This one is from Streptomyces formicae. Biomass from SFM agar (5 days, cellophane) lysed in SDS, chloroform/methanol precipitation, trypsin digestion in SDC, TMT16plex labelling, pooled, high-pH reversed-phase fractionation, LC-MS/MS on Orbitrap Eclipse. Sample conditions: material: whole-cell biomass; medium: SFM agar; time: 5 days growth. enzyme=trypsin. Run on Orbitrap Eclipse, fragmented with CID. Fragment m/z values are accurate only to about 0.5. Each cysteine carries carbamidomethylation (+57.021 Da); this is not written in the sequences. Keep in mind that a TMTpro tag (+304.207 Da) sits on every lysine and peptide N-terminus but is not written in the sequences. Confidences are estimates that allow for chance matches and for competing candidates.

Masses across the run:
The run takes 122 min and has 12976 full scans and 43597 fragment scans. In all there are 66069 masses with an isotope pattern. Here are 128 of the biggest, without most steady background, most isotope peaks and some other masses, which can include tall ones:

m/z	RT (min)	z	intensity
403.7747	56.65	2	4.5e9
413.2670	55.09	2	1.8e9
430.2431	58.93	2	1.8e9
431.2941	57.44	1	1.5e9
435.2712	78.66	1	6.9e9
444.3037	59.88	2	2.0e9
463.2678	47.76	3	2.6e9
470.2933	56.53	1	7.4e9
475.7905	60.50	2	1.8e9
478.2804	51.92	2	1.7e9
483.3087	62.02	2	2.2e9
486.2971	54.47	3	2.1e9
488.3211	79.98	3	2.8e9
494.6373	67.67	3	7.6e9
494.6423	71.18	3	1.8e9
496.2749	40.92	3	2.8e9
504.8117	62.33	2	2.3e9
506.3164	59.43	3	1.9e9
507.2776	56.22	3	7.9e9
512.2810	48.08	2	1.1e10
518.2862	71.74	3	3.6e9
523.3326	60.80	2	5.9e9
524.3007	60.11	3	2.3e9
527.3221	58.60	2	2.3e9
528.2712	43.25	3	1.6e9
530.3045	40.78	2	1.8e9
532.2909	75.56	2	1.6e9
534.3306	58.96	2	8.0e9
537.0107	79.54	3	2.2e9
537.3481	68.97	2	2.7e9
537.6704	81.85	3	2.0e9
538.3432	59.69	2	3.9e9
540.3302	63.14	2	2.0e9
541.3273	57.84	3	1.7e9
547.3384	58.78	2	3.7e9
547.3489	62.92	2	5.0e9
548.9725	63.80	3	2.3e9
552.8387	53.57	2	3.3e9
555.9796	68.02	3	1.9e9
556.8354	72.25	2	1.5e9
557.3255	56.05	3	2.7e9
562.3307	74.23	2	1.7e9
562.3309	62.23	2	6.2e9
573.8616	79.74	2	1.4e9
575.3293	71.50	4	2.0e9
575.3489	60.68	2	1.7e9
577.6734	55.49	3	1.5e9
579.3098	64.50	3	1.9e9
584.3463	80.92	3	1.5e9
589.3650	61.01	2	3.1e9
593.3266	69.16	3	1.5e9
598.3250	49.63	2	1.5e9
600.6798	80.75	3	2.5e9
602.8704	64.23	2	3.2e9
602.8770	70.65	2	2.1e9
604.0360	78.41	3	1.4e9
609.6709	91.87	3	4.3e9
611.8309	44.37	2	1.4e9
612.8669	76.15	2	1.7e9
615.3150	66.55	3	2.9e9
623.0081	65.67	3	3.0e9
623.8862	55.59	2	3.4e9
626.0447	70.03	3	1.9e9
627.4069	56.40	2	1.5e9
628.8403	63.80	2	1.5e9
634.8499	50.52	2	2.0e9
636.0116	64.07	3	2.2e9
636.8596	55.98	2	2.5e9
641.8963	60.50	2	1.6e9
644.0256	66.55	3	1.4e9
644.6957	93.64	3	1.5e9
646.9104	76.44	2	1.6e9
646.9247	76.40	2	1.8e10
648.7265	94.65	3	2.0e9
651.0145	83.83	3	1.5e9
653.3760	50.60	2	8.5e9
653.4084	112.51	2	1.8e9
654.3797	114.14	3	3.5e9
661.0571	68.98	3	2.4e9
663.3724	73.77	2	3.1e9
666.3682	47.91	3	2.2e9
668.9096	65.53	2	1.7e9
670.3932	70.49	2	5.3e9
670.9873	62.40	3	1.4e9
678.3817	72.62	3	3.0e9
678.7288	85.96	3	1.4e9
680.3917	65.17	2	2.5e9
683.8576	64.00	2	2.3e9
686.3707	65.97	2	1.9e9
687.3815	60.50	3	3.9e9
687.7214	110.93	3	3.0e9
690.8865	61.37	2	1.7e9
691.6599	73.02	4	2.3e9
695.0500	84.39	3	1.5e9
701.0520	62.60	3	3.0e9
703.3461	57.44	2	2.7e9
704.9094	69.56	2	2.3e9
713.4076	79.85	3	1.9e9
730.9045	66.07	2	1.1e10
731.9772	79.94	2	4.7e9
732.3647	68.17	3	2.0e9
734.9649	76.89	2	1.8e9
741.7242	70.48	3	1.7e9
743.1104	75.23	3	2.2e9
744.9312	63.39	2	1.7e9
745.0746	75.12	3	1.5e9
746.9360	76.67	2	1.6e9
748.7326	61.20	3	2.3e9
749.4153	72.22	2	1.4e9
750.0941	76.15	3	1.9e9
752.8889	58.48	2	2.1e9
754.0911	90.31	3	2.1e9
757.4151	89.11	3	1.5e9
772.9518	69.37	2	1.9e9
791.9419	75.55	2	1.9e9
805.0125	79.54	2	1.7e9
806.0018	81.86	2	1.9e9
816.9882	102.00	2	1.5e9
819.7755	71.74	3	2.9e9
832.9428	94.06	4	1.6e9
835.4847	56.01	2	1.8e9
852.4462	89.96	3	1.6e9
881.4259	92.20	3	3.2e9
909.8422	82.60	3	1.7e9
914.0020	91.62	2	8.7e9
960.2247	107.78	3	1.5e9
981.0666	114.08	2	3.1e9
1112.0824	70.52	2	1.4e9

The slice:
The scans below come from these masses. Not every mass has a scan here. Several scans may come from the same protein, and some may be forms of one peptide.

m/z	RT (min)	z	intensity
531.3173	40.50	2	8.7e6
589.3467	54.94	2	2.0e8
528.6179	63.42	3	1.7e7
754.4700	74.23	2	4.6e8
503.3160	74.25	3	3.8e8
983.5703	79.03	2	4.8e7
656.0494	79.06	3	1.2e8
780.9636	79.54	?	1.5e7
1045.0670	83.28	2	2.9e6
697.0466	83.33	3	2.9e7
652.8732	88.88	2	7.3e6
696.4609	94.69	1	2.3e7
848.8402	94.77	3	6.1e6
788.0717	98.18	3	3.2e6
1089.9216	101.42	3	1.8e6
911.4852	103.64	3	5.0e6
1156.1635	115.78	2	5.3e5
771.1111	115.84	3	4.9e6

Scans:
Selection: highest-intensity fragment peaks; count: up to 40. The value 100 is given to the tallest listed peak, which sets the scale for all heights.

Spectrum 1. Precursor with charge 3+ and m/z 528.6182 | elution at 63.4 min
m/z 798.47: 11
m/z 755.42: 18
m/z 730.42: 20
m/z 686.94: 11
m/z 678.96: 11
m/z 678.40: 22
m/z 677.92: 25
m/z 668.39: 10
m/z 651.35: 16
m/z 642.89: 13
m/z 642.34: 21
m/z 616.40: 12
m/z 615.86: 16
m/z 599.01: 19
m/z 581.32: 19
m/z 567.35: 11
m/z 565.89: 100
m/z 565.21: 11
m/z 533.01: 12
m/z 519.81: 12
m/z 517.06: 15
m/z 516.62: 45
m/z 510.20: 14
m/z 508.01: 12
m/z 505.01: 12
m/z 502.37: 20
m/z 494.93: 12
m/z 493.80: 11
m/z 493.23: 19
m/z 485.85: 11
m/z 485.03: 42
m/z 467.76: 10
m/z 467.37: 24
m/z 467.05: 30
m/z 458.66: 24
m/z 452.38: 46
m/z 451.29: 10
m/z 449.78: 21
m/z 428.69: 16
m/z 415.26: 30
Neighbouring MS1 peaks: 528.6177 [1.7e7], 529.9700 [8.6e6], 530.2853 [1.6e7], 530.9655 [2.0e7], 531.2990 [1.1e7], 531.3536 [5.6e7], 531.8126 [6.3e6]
Proposed sequence: YVYVSSGSVYR [90%]
Protein: Putative reductase (KY5_2208, A0A291Q6T4)
Ion assignments:
  502.37 b6^2+
  567.35 b2
  581.32 y5
  668.39 y6
  730.42 b3
  755.42 y7

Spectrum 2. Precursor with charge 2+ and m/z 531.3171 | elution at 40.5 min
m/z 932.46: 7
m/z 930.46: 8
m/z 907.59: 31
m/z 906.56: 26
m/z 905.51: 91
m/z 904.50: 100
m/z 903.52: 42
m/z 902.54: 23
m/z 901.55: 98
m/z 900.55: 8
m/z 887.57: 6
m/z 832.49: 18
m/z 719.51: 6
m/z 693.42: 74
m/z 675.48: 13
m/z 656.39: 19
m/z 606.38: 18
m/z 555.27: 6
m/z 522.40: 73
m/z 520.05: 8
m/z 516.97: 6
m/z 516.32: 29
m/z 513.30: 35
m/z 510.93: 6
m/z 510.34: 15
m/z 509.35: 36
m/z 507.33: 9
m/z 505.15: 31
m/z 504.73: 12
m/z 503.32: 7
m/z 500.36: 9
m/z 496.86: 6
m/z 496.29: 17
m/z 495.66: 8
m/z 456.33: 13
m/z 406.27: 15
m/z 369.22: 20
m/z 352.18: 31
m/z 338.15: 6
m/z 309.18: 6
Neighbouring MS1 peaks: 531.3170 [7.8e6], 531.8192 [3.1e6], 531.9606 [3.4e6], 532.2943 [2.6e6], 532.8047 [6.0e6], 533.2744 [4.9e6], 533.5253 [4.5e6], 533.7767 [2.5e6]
Proposed sequence: TTVSPPR [99%]
Protein: Putative LacI-family transcriptional regulator (KY5_4005, A0A291QC32)
Ion assignments:
  352.18 y3-NH3
  369.22 y3
  406.27 b1
  456.33 y4
  507.33 b2
  522.40 parent-H2O^2+
  555.27 y5
  606.38 b3
  656.39 y6
  675.48 b4-H2O
  693.42 b4
  887.57 b6

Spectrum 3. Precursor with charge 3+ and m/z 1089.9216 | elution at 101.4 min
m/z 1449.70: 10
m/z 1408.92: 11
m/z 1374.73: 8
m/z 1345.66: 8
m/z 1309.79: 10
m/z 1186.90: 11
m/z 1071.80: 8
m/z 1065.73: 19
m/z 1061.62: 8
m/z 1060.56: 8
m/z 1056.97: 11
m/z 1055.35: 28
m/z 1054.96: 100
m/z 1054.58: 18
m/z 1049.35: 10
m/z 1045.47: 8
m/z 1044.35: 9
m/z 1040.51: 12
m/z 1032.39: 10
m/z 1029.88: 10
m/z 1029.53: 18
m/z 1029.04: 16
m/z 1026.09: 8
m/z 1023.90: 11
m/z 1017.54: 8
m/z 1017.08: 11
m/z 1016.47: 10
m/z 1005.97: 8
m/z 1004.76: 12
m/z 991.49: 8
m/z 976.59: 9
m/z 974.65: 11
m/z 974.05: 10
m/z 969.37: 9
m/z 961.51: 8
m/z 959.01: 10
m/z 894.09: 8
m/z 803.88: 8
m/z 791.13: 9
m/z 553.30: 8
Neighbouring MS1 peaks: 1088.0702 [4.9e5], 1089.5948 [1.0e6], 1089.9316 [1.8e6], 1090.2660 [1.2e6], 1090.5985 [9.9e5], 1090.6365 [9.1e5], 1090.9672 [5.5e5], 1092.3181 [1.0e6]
Proposed sequence: unassigned

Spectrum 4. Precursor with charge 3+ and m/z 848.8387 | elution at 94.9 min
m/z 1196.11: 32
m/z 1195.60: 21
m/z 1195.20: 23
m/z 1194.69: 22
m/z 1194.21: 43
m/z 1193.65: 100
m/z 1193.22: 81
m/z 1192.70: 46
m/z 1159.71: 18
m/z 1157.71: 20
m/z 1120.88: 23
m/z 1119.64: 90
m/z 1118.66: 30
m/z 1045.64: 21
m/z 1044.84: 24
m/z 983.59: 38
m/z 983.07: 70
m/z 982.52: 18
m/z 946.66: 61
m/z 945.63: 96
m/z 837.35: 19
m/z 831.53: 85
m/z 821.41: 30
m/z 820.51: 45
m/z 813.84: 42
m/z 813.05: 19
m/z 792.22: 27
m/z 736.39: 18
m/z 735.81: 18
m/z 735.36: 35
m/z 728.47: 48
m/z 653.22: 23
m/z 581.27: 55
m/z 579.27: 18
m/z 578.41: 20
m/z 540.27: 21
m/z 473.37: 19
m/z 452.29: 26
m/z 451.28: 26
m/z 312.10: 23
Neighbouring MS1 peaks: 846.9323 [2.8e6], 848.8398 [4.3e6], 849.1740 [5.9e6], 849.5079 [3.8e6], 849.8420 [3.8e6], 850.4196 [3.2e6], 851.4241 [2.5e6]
Proposed sequence: FEPGIPVDVELVPLAGKR [90%]
Protein: Urease subunit beta (ureB, A0A291Q1B3)
Ion assignments:
  452.29 b1
  473.37 y6^2+ or b6^2+
  581.27 b2
  735.36 y4 or b4
  945.63 y6
  946.66 y6 isotope
  983.07 y16^2+
  1044.84 y7
  1157.71 y8
  1159.71 b8

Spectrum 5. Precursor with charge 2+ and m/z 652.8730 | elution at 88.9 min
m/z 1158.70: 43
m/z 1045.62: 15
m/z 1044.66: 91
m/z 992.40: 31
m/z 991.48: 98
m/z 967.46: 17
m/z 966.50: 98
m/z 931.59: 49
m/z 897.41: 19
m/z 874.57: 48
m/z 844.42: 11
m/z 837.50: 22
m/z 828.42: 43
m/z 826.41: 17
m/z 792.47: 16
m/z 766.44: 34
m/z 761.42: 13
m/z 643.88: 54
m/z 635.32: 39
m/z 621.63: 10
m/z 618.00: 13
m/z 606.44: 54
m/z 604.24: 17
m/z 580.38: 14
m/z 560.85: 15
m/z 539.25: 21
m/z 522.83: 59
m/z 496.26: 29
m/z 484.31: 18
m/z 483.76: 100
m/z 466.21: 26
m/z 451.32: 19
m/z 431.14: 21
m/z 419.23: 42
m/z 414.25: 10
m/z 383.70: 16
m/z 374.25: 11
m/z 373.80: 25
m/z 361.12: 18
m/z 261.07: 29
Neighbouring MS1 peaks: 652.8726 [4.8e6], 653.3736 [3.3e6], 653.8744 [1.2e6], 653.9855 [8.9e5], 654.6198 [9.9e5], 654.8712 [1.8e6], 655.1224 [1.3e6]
Proposed sequence: LIDDLGLNQ [99%]
Protein: Putative DNA-binding protein (KY5_4075c, A0A291QCA2)
Ion assignments:
  261.07 y2
  374.25 y3
  414.25 y4-NH3
  431.14 y4
  643.88 parent-H2O^2+
  761.42 b4
  874.57 b5
  931.59 b6
  1044.66 b7
  1045.62 b7 isotope
  1158.70 b8

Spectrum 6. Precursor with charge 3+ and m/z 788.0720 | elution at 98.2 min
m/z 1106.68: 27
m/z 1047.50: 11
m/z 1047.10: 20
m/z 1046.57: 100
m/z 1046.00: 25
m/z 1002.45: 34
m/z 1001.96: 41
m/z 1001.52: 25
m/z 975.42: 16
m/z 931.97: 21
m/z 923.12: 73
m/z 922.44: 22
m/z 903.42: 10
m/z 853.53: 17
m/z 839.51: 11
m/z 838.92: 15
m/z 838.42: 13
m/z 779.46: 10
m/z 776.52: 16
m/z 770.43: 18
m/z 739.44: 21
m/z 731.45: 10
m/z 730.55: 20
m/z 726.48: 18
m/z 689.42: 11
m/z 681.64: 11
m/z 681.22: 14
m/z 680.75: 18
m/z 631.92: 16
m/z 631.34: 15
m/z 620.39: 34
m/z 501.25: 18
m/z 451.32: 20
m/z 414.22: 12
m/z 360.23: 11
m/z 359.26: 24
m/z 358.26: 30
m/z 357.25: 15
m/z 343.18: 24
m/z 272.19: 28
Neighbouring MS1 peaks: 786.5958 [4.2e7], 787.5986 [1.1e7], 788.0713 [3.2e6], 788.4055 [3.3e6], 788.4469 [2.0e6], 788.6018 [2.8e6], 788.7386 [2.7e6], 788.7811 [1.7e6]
Proposed sequence: ALADGEWDVVVDTWSAAPR [90%]
Protein: Putative reductase (KY5_2208, A0A291Q6T4)
Ion assignments:
  272.19 y2
  343.18 y3
  414.22 y4
  501.25 y5
  631.34 b9^2+
  680.75 b10^2+
  730.55 b11^2+
  770.43 y7-H2O
  838.92 b13^2+
  903.42 y8
  922.44 b14-H2O^2+
  931.97 b14^2+
  975.42 b15^2+
  1001.96 b16-H2O^2+
  1002.45 y9
  1046.00 b17^2+

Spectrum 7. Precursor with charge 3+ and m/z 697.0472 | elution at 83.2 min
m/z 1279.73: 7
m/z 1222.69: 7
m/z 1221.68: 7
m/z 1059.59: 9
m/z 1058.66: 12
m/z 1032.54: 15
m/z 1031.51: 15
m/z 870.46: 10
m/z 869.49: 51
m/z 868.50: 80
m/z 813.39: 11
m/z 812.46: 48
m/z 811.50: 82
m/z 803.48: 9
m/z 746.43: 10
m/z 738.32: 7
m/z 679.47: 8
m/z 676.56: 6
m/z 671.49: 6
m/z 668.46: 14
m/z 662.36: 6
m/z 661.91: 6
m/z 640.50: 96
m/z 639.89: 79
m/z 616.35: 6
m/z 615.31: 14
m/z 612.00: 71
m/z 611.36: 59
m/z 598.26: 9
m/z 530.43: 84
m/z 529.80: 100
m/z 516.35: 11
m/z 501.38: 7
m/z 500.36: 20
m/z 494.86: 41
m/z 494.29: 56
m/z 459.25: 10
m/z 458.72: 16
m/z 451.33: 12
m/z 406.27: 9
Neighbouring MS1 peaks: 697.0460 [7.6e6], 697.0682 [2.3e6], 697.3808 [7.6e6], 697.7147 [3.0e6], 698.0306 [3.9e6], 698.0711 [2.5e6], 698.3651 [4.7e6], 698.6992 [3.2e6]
Proposed sequence: QLAADLAAYGPVDPVER [90%]
Protein: AAA+ ATPase domain-containing protein (KY5_5107c, A0A291QFB1)
Ion assignments:
  406.27 y7^2+
  494.29 b7^2+
  500.36 y4
  501.38 y4 isotope
  516.35 y9^2+
  529.80 b8^2+
  598.26 y5-NH3
  611.36 b9^2+
  615.31 y5
  616.35 y5 isotope
  639.89 b10^2+
  671.49 b4-NH3
  679.47 b11-H2O^2+
  803.48 b5
  811.50 y7
  812.46 y7 isotope
  868.50 y8
  869.49 y8 isotope
  1031.51 y9
  1058.66 b8
  1059.59 b8 isotope
  1221.68 b9

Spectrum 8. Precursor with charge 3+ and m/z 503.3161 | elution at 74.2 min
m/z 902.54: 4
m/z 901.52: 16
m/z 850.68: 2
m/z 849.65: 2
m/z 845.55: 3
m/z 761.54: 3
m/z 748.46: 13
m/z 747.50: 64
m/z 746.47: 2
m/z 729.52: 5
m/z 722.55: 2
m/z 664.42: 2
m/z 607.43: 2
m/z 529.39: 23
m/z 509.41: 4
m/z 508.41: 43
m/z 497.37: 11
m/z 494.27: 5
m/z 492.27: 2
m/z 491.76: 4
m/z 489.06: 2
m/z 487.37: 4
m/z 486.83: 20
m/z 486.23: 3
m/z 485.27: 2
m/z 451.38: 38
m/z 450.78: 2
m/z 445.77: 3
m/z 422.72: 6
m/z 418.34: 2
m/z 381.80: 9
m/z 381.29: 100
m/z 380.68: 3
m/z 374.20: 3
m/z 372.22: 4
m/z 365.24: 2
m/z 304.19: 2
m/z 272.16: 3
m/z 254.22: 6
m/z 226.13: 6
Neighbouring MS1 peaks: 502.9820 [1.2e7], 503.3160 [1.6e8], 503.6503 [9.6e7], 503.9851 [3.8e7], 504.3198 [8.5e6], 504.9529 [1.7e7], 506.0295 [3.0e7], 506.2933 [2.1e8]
Proposed sequence: LESLPGVGK [99%]
Protein: Integration host factor (KY5_1263c, A0A291Q3H5)
Ion assignments:
  365.24 b4-H2O^2+
  374.20 b4^2+
  381.29 y5^2+
  418.34 b1
  422.72 b5^2+
  451.38 y1
  497.37 parent-H2O^3+
  508.41 y2
  509.41 y2 isotope
  529.39 b2-H2O or b8^2+
  607.43 y3
  664.42 y4
  729.52 b4-H2O
  747.50 b4
  748.46 b4 isotope
  761.54 y5
  901.52 b6
  902.54 b6 isotope

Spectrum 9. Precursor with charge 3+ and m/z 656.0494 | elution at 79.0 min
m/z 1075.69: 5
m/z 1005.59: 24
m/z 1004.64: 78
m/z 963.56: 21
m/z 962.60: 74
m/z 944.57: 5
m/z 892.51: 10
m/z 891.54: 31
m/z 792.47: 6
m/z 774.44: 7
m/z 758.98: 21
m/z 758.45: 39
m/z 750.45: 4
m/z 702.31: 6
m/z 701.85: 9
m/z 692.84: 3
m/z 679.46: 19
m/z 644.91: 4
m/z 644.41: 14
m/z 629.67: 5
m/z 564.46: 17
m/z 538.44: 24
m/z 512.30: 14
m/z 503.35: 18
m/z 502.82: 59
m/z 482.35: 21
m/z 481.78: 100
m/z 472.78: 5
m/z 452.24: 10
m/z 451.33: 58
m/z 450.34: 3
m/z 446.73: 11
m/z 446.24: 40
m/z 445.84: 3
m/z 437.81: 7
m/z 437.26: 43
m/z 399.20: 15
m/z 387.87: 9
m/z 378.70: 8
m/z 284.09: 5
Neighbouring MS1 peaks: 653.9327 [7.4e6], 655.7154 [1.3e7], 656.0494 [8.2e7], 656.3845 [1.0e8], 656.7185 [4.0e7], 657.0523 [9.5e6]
Proposed sequence: DIGTTVLPDADLK [99%]
Protein: Cytidylate kinase (cmk, A0A291Q5A8)
Ion assignments:
  437.26 b6-H2O^2+
  446.24 b6^2+
  451.33 y1
  452.24 y1 isotope
  472.78 y6-H2O^2+
  481.78 y6^2+
  502.82 b7^2+
  538.44 y7^2+
  564.46 y2
  644.41 b10^2+
  679.46 y3
  692.84 b11-H2O^2+
  701.85 b11^2+
  750.45 y4
  758.45 b12^2+
  792.47 b5
  891.54 b6
  892.51 b6 isotope
  944.57 y6-H2O
  962.60 y6
  963.56 y6 isotope
  1004.64 b7
  1005.59 b7 isotope
  1075.69 y7

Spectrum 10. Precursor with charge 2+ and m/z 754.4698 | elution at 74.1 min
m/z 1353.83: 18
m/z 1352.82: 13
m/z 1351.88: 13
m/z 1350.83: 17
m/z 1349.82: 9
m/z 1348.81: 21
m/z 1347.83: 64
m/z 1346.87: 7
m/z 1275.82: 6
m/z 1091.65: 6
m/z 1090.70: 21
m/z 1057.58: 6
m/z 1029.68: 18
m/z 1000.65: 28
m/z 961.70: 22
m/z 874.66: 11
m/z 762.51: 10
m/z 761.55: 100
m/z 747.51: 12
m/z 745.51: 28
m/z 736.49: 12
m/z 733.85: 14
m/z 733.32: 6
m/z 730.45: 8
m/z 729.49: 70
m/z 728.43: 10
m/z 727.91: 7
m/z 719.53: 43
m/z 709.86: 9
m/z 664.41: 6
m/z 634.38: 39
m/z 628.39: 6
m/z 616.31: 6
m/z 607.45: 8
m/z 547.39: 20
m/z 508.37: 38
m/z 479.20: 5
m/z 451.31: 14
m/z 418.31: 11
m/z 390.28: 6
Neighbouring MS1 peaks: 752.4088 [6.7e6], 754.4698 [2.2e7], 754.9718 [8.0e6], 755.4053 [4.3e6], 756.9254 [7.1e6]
The same neutral mass as scan 8, in a different charge state and at about the same time. The peaks in common include scan 8's b1, b4, y1, y2, y3, y4 and y5.
Proposed sequence: LESLPGVGK [99%]
Protein: Integration host factor (KY5_1263c, A0A291Q3H5)
Ion assignments:
  390.28 a1
  418.31 b1
  451.31 y1
  508.37 y2
  547.39 b2
  607.45 y3
  616.31 b3-H2O
  634.38 b3
  664.41 y4
  719.53 a4
  729.49 b4-H2O
  730.45 b4-H2O isotope
  745.51 parent-H2O^2+
  747.51 b4
  761.55 y5
  762.51 y5 isotope
  874.66 y6
  961.70 y7
  1000.65 b7
  1029.68 a8
  1057.58 b8
  1090.70 y8
  1091.65 y8 isotope

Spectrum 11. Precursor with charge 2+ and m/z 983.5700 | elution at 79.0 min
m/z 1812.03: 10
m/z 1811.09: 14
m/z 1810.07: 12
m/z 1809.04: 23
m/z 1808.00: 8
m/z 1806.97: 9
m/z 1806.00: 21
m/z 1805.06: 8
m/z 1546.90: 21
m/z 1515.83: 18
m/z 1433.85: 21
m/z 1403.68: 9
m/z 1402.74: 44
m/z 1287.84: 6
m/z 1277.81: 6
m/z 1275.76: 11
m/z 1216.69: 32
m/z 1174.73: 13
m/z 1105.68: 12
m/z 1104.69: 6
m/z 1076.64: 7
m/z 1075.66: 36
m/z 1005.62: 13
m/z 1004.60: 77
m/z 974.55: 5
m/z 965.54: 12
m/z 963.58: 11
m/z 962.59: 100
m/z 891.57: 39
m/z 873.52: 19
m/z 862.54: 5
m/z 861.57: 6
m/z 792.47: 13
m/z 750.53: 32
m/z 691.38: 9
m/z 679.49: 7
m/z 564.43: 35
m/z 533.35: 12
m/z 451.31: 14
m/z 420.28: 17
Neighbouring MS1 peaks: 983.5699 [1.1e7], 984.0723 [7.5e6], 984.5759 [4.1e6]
Same neutral mass as scan 9, at another charge and at about the same time. Shared peaks include scan 9's b6, b7, y1, y2, y3, y4, y6 and y7.
Proposed sequence: DIGTTVLPDADLK [99%]
Protein: Cytidylate kinase (cmk, A0A291Q5A8)
Ion assignments:
  420.28 b1
  451.31 y1
  533.35 b2
  564.43 y2
  679.49 y3
  691.38 b4
  750.53 y4
  792.47 b5
  873.52 b6-H2O
  891.57 b6
  962.59 y6
  963.58 y6 isotope
  974.55 parent-H2O^2+
  1004.60 b7
  1005.62 b7 isotope
  1075.66 y7
  1076.64 y7 isotope
  1174.73 y8
  1216.69 b9
  1275.76 y9
  1287.84 b10
  1402.74 b11
  1403.68 b11 isotope
  1433.85 y11
  1515.83 b12
  1546.90 y12

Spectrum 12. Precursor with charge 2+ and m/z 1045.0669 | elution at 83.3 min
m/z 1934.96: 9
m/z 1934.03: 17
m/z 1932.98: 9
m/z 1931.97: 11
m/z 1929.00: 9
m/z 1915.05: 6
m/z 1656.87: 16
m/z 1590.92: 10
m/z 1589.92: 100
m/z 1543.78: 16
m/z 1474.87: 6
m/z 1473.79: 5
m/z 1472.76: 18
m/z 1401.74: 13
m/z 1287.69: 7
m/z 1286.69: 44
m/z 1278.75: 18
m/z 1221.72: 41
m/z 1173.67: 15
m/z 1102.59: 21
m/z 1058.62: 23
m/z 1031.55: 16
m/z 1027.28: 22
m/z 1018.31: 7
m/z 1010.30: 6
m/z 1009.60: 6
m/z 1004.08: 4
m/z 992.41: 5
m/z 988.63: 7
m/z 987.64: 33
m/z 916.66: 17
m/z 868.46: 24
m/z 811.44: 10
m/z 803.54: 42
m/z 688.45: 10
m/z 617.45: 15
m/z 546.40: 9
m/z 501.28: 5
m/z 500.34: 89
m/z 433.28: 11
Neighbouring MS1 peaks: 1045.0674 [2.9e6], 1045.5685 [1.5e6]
The same neutral mass as scan 7, at another charge and at about the same time. The peaks in common include that scan's b5, b8, b9, y4, y7, y8 and y9.
Proposed sequence: QLAADLAAYGPVDPVER [99%]
Protein: AAA+ ATPase domain-containing protein (KY5_5107c, A0A291QFB1)
Ion assignments:
  433.28 b1
  500.34 y4
  501.28 y4 isotope
  546.40 b2
  617.45 b3
  688.45 b4
  803.54 b5
  811.44 y7
  868.46 y8
  916.66 b6
  987.64 b7
  988.63 b7 isotope
  1031.55 y9
  1058.62 b8
  1102.59 y10
  1173.67 y11
  1221.72 b9
  1278.75 b10
  1286.69 y12
  1287.69 y12 isotope
  1401.74 y13
  1472.76 y14
  1473.79 y14 isotope
  1474.87 b12
  1543.78 y15
  1589.92 b13
  1590.92 b13 isotope
  1656.87 y16
  1915.05 b16

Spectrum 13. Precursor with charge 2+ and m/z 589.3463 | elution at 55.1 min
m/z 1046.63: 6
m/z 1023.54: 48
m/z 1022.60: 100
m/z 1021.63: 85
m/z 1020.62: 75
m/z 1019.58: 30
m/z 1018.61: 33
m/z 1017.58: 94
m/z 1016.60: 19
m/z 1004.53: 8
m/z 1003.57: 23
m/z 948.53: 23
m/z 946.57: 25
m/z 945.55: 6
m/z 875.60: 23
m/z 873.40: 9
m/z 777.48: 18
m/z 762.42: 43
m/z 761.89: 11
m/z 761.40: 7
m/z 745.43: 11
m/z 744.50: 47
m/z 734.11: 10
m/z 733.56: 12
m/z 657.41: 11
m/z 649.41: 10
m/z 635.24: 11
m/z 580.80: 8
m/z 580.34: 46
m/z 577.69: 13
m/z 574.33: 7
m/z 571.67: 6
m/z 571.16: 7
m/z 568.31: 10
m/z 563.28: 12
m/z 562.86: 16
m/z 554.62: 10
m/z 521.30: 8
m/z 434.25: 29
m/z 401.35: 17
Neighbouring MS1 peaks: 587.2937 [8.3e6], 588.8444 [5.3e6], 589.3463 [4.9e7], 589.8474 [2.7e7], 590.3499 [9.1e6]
Proposed sequence: ESAGLLAGR [99%]
Protein: Putative reductase (KY5_2208, A0A291Q6T4)
Ion assignments:
  434.25 b1
  521.30 b2
  568.31 y6-H2O
  574.33 b3-H2O
  580.34 parent-H2O^2+
  649.41 b4
  657.41 y7
  744.50 y8
  745.43 y8 isotope
  762.42 b5
  875.60 b6
  946.57 b7
  1003.57 b8
  1004.53 b8 isotope

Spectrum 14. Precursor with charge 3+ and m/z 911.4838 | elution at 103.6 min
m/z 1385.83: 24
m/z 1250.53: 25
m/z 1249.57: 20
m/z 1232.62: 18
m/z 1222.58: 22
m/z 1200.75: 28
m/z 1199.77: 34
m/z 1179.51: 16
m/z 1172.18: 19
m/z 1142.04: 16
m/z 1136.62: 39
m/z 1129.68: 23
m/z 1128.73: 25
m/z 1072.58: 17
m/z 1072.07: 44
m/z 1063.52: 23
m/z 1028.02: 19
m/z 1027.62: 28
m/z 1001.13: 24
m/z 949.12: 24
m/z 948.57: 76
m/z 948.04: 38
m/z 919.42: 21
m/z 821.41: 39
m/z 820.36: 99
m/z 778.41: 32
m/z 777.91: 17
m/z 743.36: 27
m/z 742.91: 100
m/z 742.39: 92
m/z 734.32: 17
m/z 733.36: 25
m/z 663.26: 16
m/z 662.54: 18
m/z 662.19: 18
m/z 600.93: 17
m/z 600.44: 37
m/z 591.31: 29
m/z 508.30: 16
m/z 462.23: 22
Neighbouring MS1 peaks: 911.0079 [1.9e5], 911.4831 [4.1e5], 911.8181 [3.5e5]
Proposed sequence: VQLLQELAGQVADGSVSAAEATDR [90%]
Protein: Putative DNA-binding protein (KY5_4075c, A0A291QCA2)
Ion assignments:
  462.23 y4
  508.30 b6^2+
  591.31 y5
  600.44 b8^2+
  662.19 y6
  733.36 y7
  778.41 b12^2+
  820.36 y8
  821.41 y8 isotope
  919.42 y9
  948.04 b16-H2O^2+
  1063.52 y11
  1072.07 b19^2+
  1128.73 b7
  1129.68 b7 isotope
  1199.77 b8
  1200.75 b8 isotope
  1222.58 b22^2+
  1249.57 y13

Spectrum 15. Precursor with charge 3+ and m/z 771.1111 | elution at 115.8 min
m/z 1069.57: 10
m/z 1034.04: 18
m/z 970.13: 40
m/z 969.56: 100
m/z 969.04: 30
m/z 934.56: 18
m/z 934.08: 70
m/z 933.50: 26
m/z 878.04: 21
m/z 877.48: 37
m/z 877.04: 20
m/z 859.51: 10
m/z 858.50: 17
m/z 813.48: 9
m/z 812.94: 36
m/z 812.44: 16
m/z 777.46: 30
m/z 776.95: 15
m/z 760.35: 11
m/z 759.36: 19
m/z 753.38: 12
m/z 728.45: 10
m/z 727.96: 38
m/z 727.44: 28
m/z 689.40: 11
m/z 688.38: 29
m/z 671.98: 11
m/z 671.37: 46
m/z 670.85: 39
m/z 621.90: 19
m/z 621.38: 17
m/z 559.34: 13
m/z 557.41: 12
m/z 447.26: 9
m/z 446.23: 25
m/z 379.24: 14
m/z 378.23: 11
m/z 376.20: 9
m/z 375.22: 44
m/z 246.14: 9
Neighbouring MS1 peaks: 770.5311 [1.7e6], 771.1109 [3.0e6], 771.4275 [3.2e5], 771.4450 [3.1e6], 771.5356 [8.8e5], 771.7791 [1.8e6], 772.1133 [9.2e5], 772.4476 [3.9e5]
Proposed sequence: ELPAGQLVEVLVAELAEAR [90%]
Protein: Probable nitronate monooxygenase (KY5_2668c, A0A291Q843)
Ion assignments:
  246.14 y2
  375.22 y3
  376.20 y3 isotope
  446.23 y4
  447.26 y4 isotope
  559.34 y5
  621.38 b9^2+
  670.85 b10^2+
  688.38 y6
  689.40 y6 isotope
  727.44 b11^2+
  759.36 y7
  760.35 y7 isotope
  777.46 b12^2+
  812.94 b13^2+
  858.50 y8
  859.51 y8 isotope
  877.48 b14^2+
  933.50 b15^2+
  969.56 b16^2+
  1034.04 b17^2+
  1069.57 b18^2+

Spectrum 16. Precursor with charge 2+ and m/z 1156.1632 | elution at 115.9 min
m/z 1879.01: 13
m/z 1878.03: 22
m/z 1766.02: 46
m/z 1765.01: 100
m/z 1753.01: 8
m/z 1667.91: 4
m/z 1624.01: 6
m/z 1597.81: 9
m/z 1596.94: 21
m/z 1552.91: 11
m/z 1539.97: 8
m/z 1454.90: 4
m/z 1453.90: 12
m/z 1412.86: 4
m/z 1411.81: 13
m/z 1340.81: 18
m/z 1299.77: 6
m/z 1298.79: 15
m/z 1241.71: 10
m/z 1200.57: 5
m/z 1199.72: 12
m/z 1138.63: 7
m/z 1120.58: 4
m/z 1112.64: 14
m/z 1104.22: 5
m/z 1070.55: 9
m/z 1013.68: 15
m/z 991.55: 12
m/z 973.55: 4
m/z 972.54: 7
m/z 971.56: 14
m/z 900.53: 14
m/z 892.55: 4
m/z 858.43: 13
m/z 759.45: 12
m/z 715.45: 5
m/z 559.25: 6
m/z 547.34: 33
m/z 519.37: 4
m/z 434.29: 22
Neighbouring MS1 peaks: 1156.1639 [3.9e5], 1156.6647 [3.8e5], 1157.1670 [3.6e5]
Same neutral mass as scan 15, in a different charge state and at about the same time. Recurring here: that scan's y5, y7 and y8.
Proposed sequence: ELPAGQLVEVLVAELAEAR [99%]
Protein: Probable nitronate monooxygenase (KY5_2668c, A0A291Q843)
Ion assignments:
  434.29 b1
  519.37 a2
  547.34 b2
  559.25 y5
  715.45 b4
  759.45 y7
  858.43 y8
  900.53 b6
  971.56 y9
  972.54 y9 isotope
  1013.68 b7
  1070.55 y10
  1112.64 b8
  1199.72 y11
  1200.57 y11 isotope
  1241.71 b9
  1298.79 y12
  1299.77 y12 isotope
  1340.81 b10
  1411.81 y13
  1412.86 y13 isotope
  1453.90 b11
  1454.90 b11 isotope
  1539.97 y14
  1552.91 b12
  1596.94 y15
  1597.81 y15 isotope
  1624.01 b13
  1667.91 y16
  1753.01 b14
  1765.01 y17
  1766.02 y17 isotope
  1878.03 y18
  1879.01 y18 isotope

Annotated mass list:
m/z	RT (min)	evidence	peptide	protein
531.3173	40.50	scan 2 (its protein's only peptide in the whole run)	TTVSPPR	Putative LacI-family transcriptional regulator (A0A291QC32) (rests on one peptide)
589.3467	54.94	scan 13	ESAGLLAGR	Putative reductase (A0A291Q6T4)
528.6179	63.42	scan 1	YVYVSSGSVYR	Putative reductase (A0A291Q6T4)
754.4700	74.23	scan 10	LESLPGVGK	Integration host factor (A0A291Q3H5)
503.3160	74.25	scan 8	LESLPGVGK	Integration host factor (A0A291Q3H5)
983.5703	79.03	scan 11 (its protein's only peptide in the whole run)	DIGTTVLPDADLK	cmk (rests on one peptide)
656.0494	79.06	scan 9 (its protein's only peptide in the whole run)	DIGTTVLPDADLK	cmk (rests on one peptide)
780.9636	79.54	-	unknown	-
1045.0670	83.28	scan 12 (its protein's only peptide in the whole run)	QLAADLAAYGPVDPVER	AAA+ ATPase domain-containing protein (A0A291QFB1) (rests on one peptide)
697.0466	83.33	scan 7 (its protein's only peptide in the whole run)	QLAADLAAYGPVDPVER	AAA+ ATPase domain-containing protein (A0A291QFB1) (rests on one peptide)
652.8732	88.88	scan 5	LIDDLGLNQ	Putative DNA-binding protein (A0A291QCA2)
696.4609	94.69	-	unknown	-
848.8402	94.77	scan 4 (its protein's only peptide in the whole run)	FEPGIPVDVELVPLAGKR	ureB (rests on one peptide)
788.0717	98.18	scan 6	ALADGEWDVVVDTWSAAPR	Putative reductase (A0A291Q6T4)
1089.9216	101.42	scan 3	unknown	-
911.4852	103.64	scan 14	VQLLQELAGQVADGSVSAAEATDR	Putative DNA-binding protein (A0A291QCA2)
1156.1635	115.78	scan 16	ELPAGQLVEVLVAELAEAR	Probable nitronate monooxygenase (A0A291Q843)
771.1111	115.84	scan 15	ELPAGQLVEVLVAELAEAR	Probable nitronate monooxygenase (A0A291Q843)

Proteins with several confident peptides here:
- Scans 1, 6 and 13: 3 peptides of Putative reductase (KY5_2208, A0A291Q6T4). These scans cover residues 56-74, 78-86 and 90-100 of its 330 residues.
- Scans 5 and 14: 2 peptides of Putative DNA-binding protein (KY5_4075c, A0A291QCA2). These scans cover residues 31-39 and 73-96 of its 182 residues.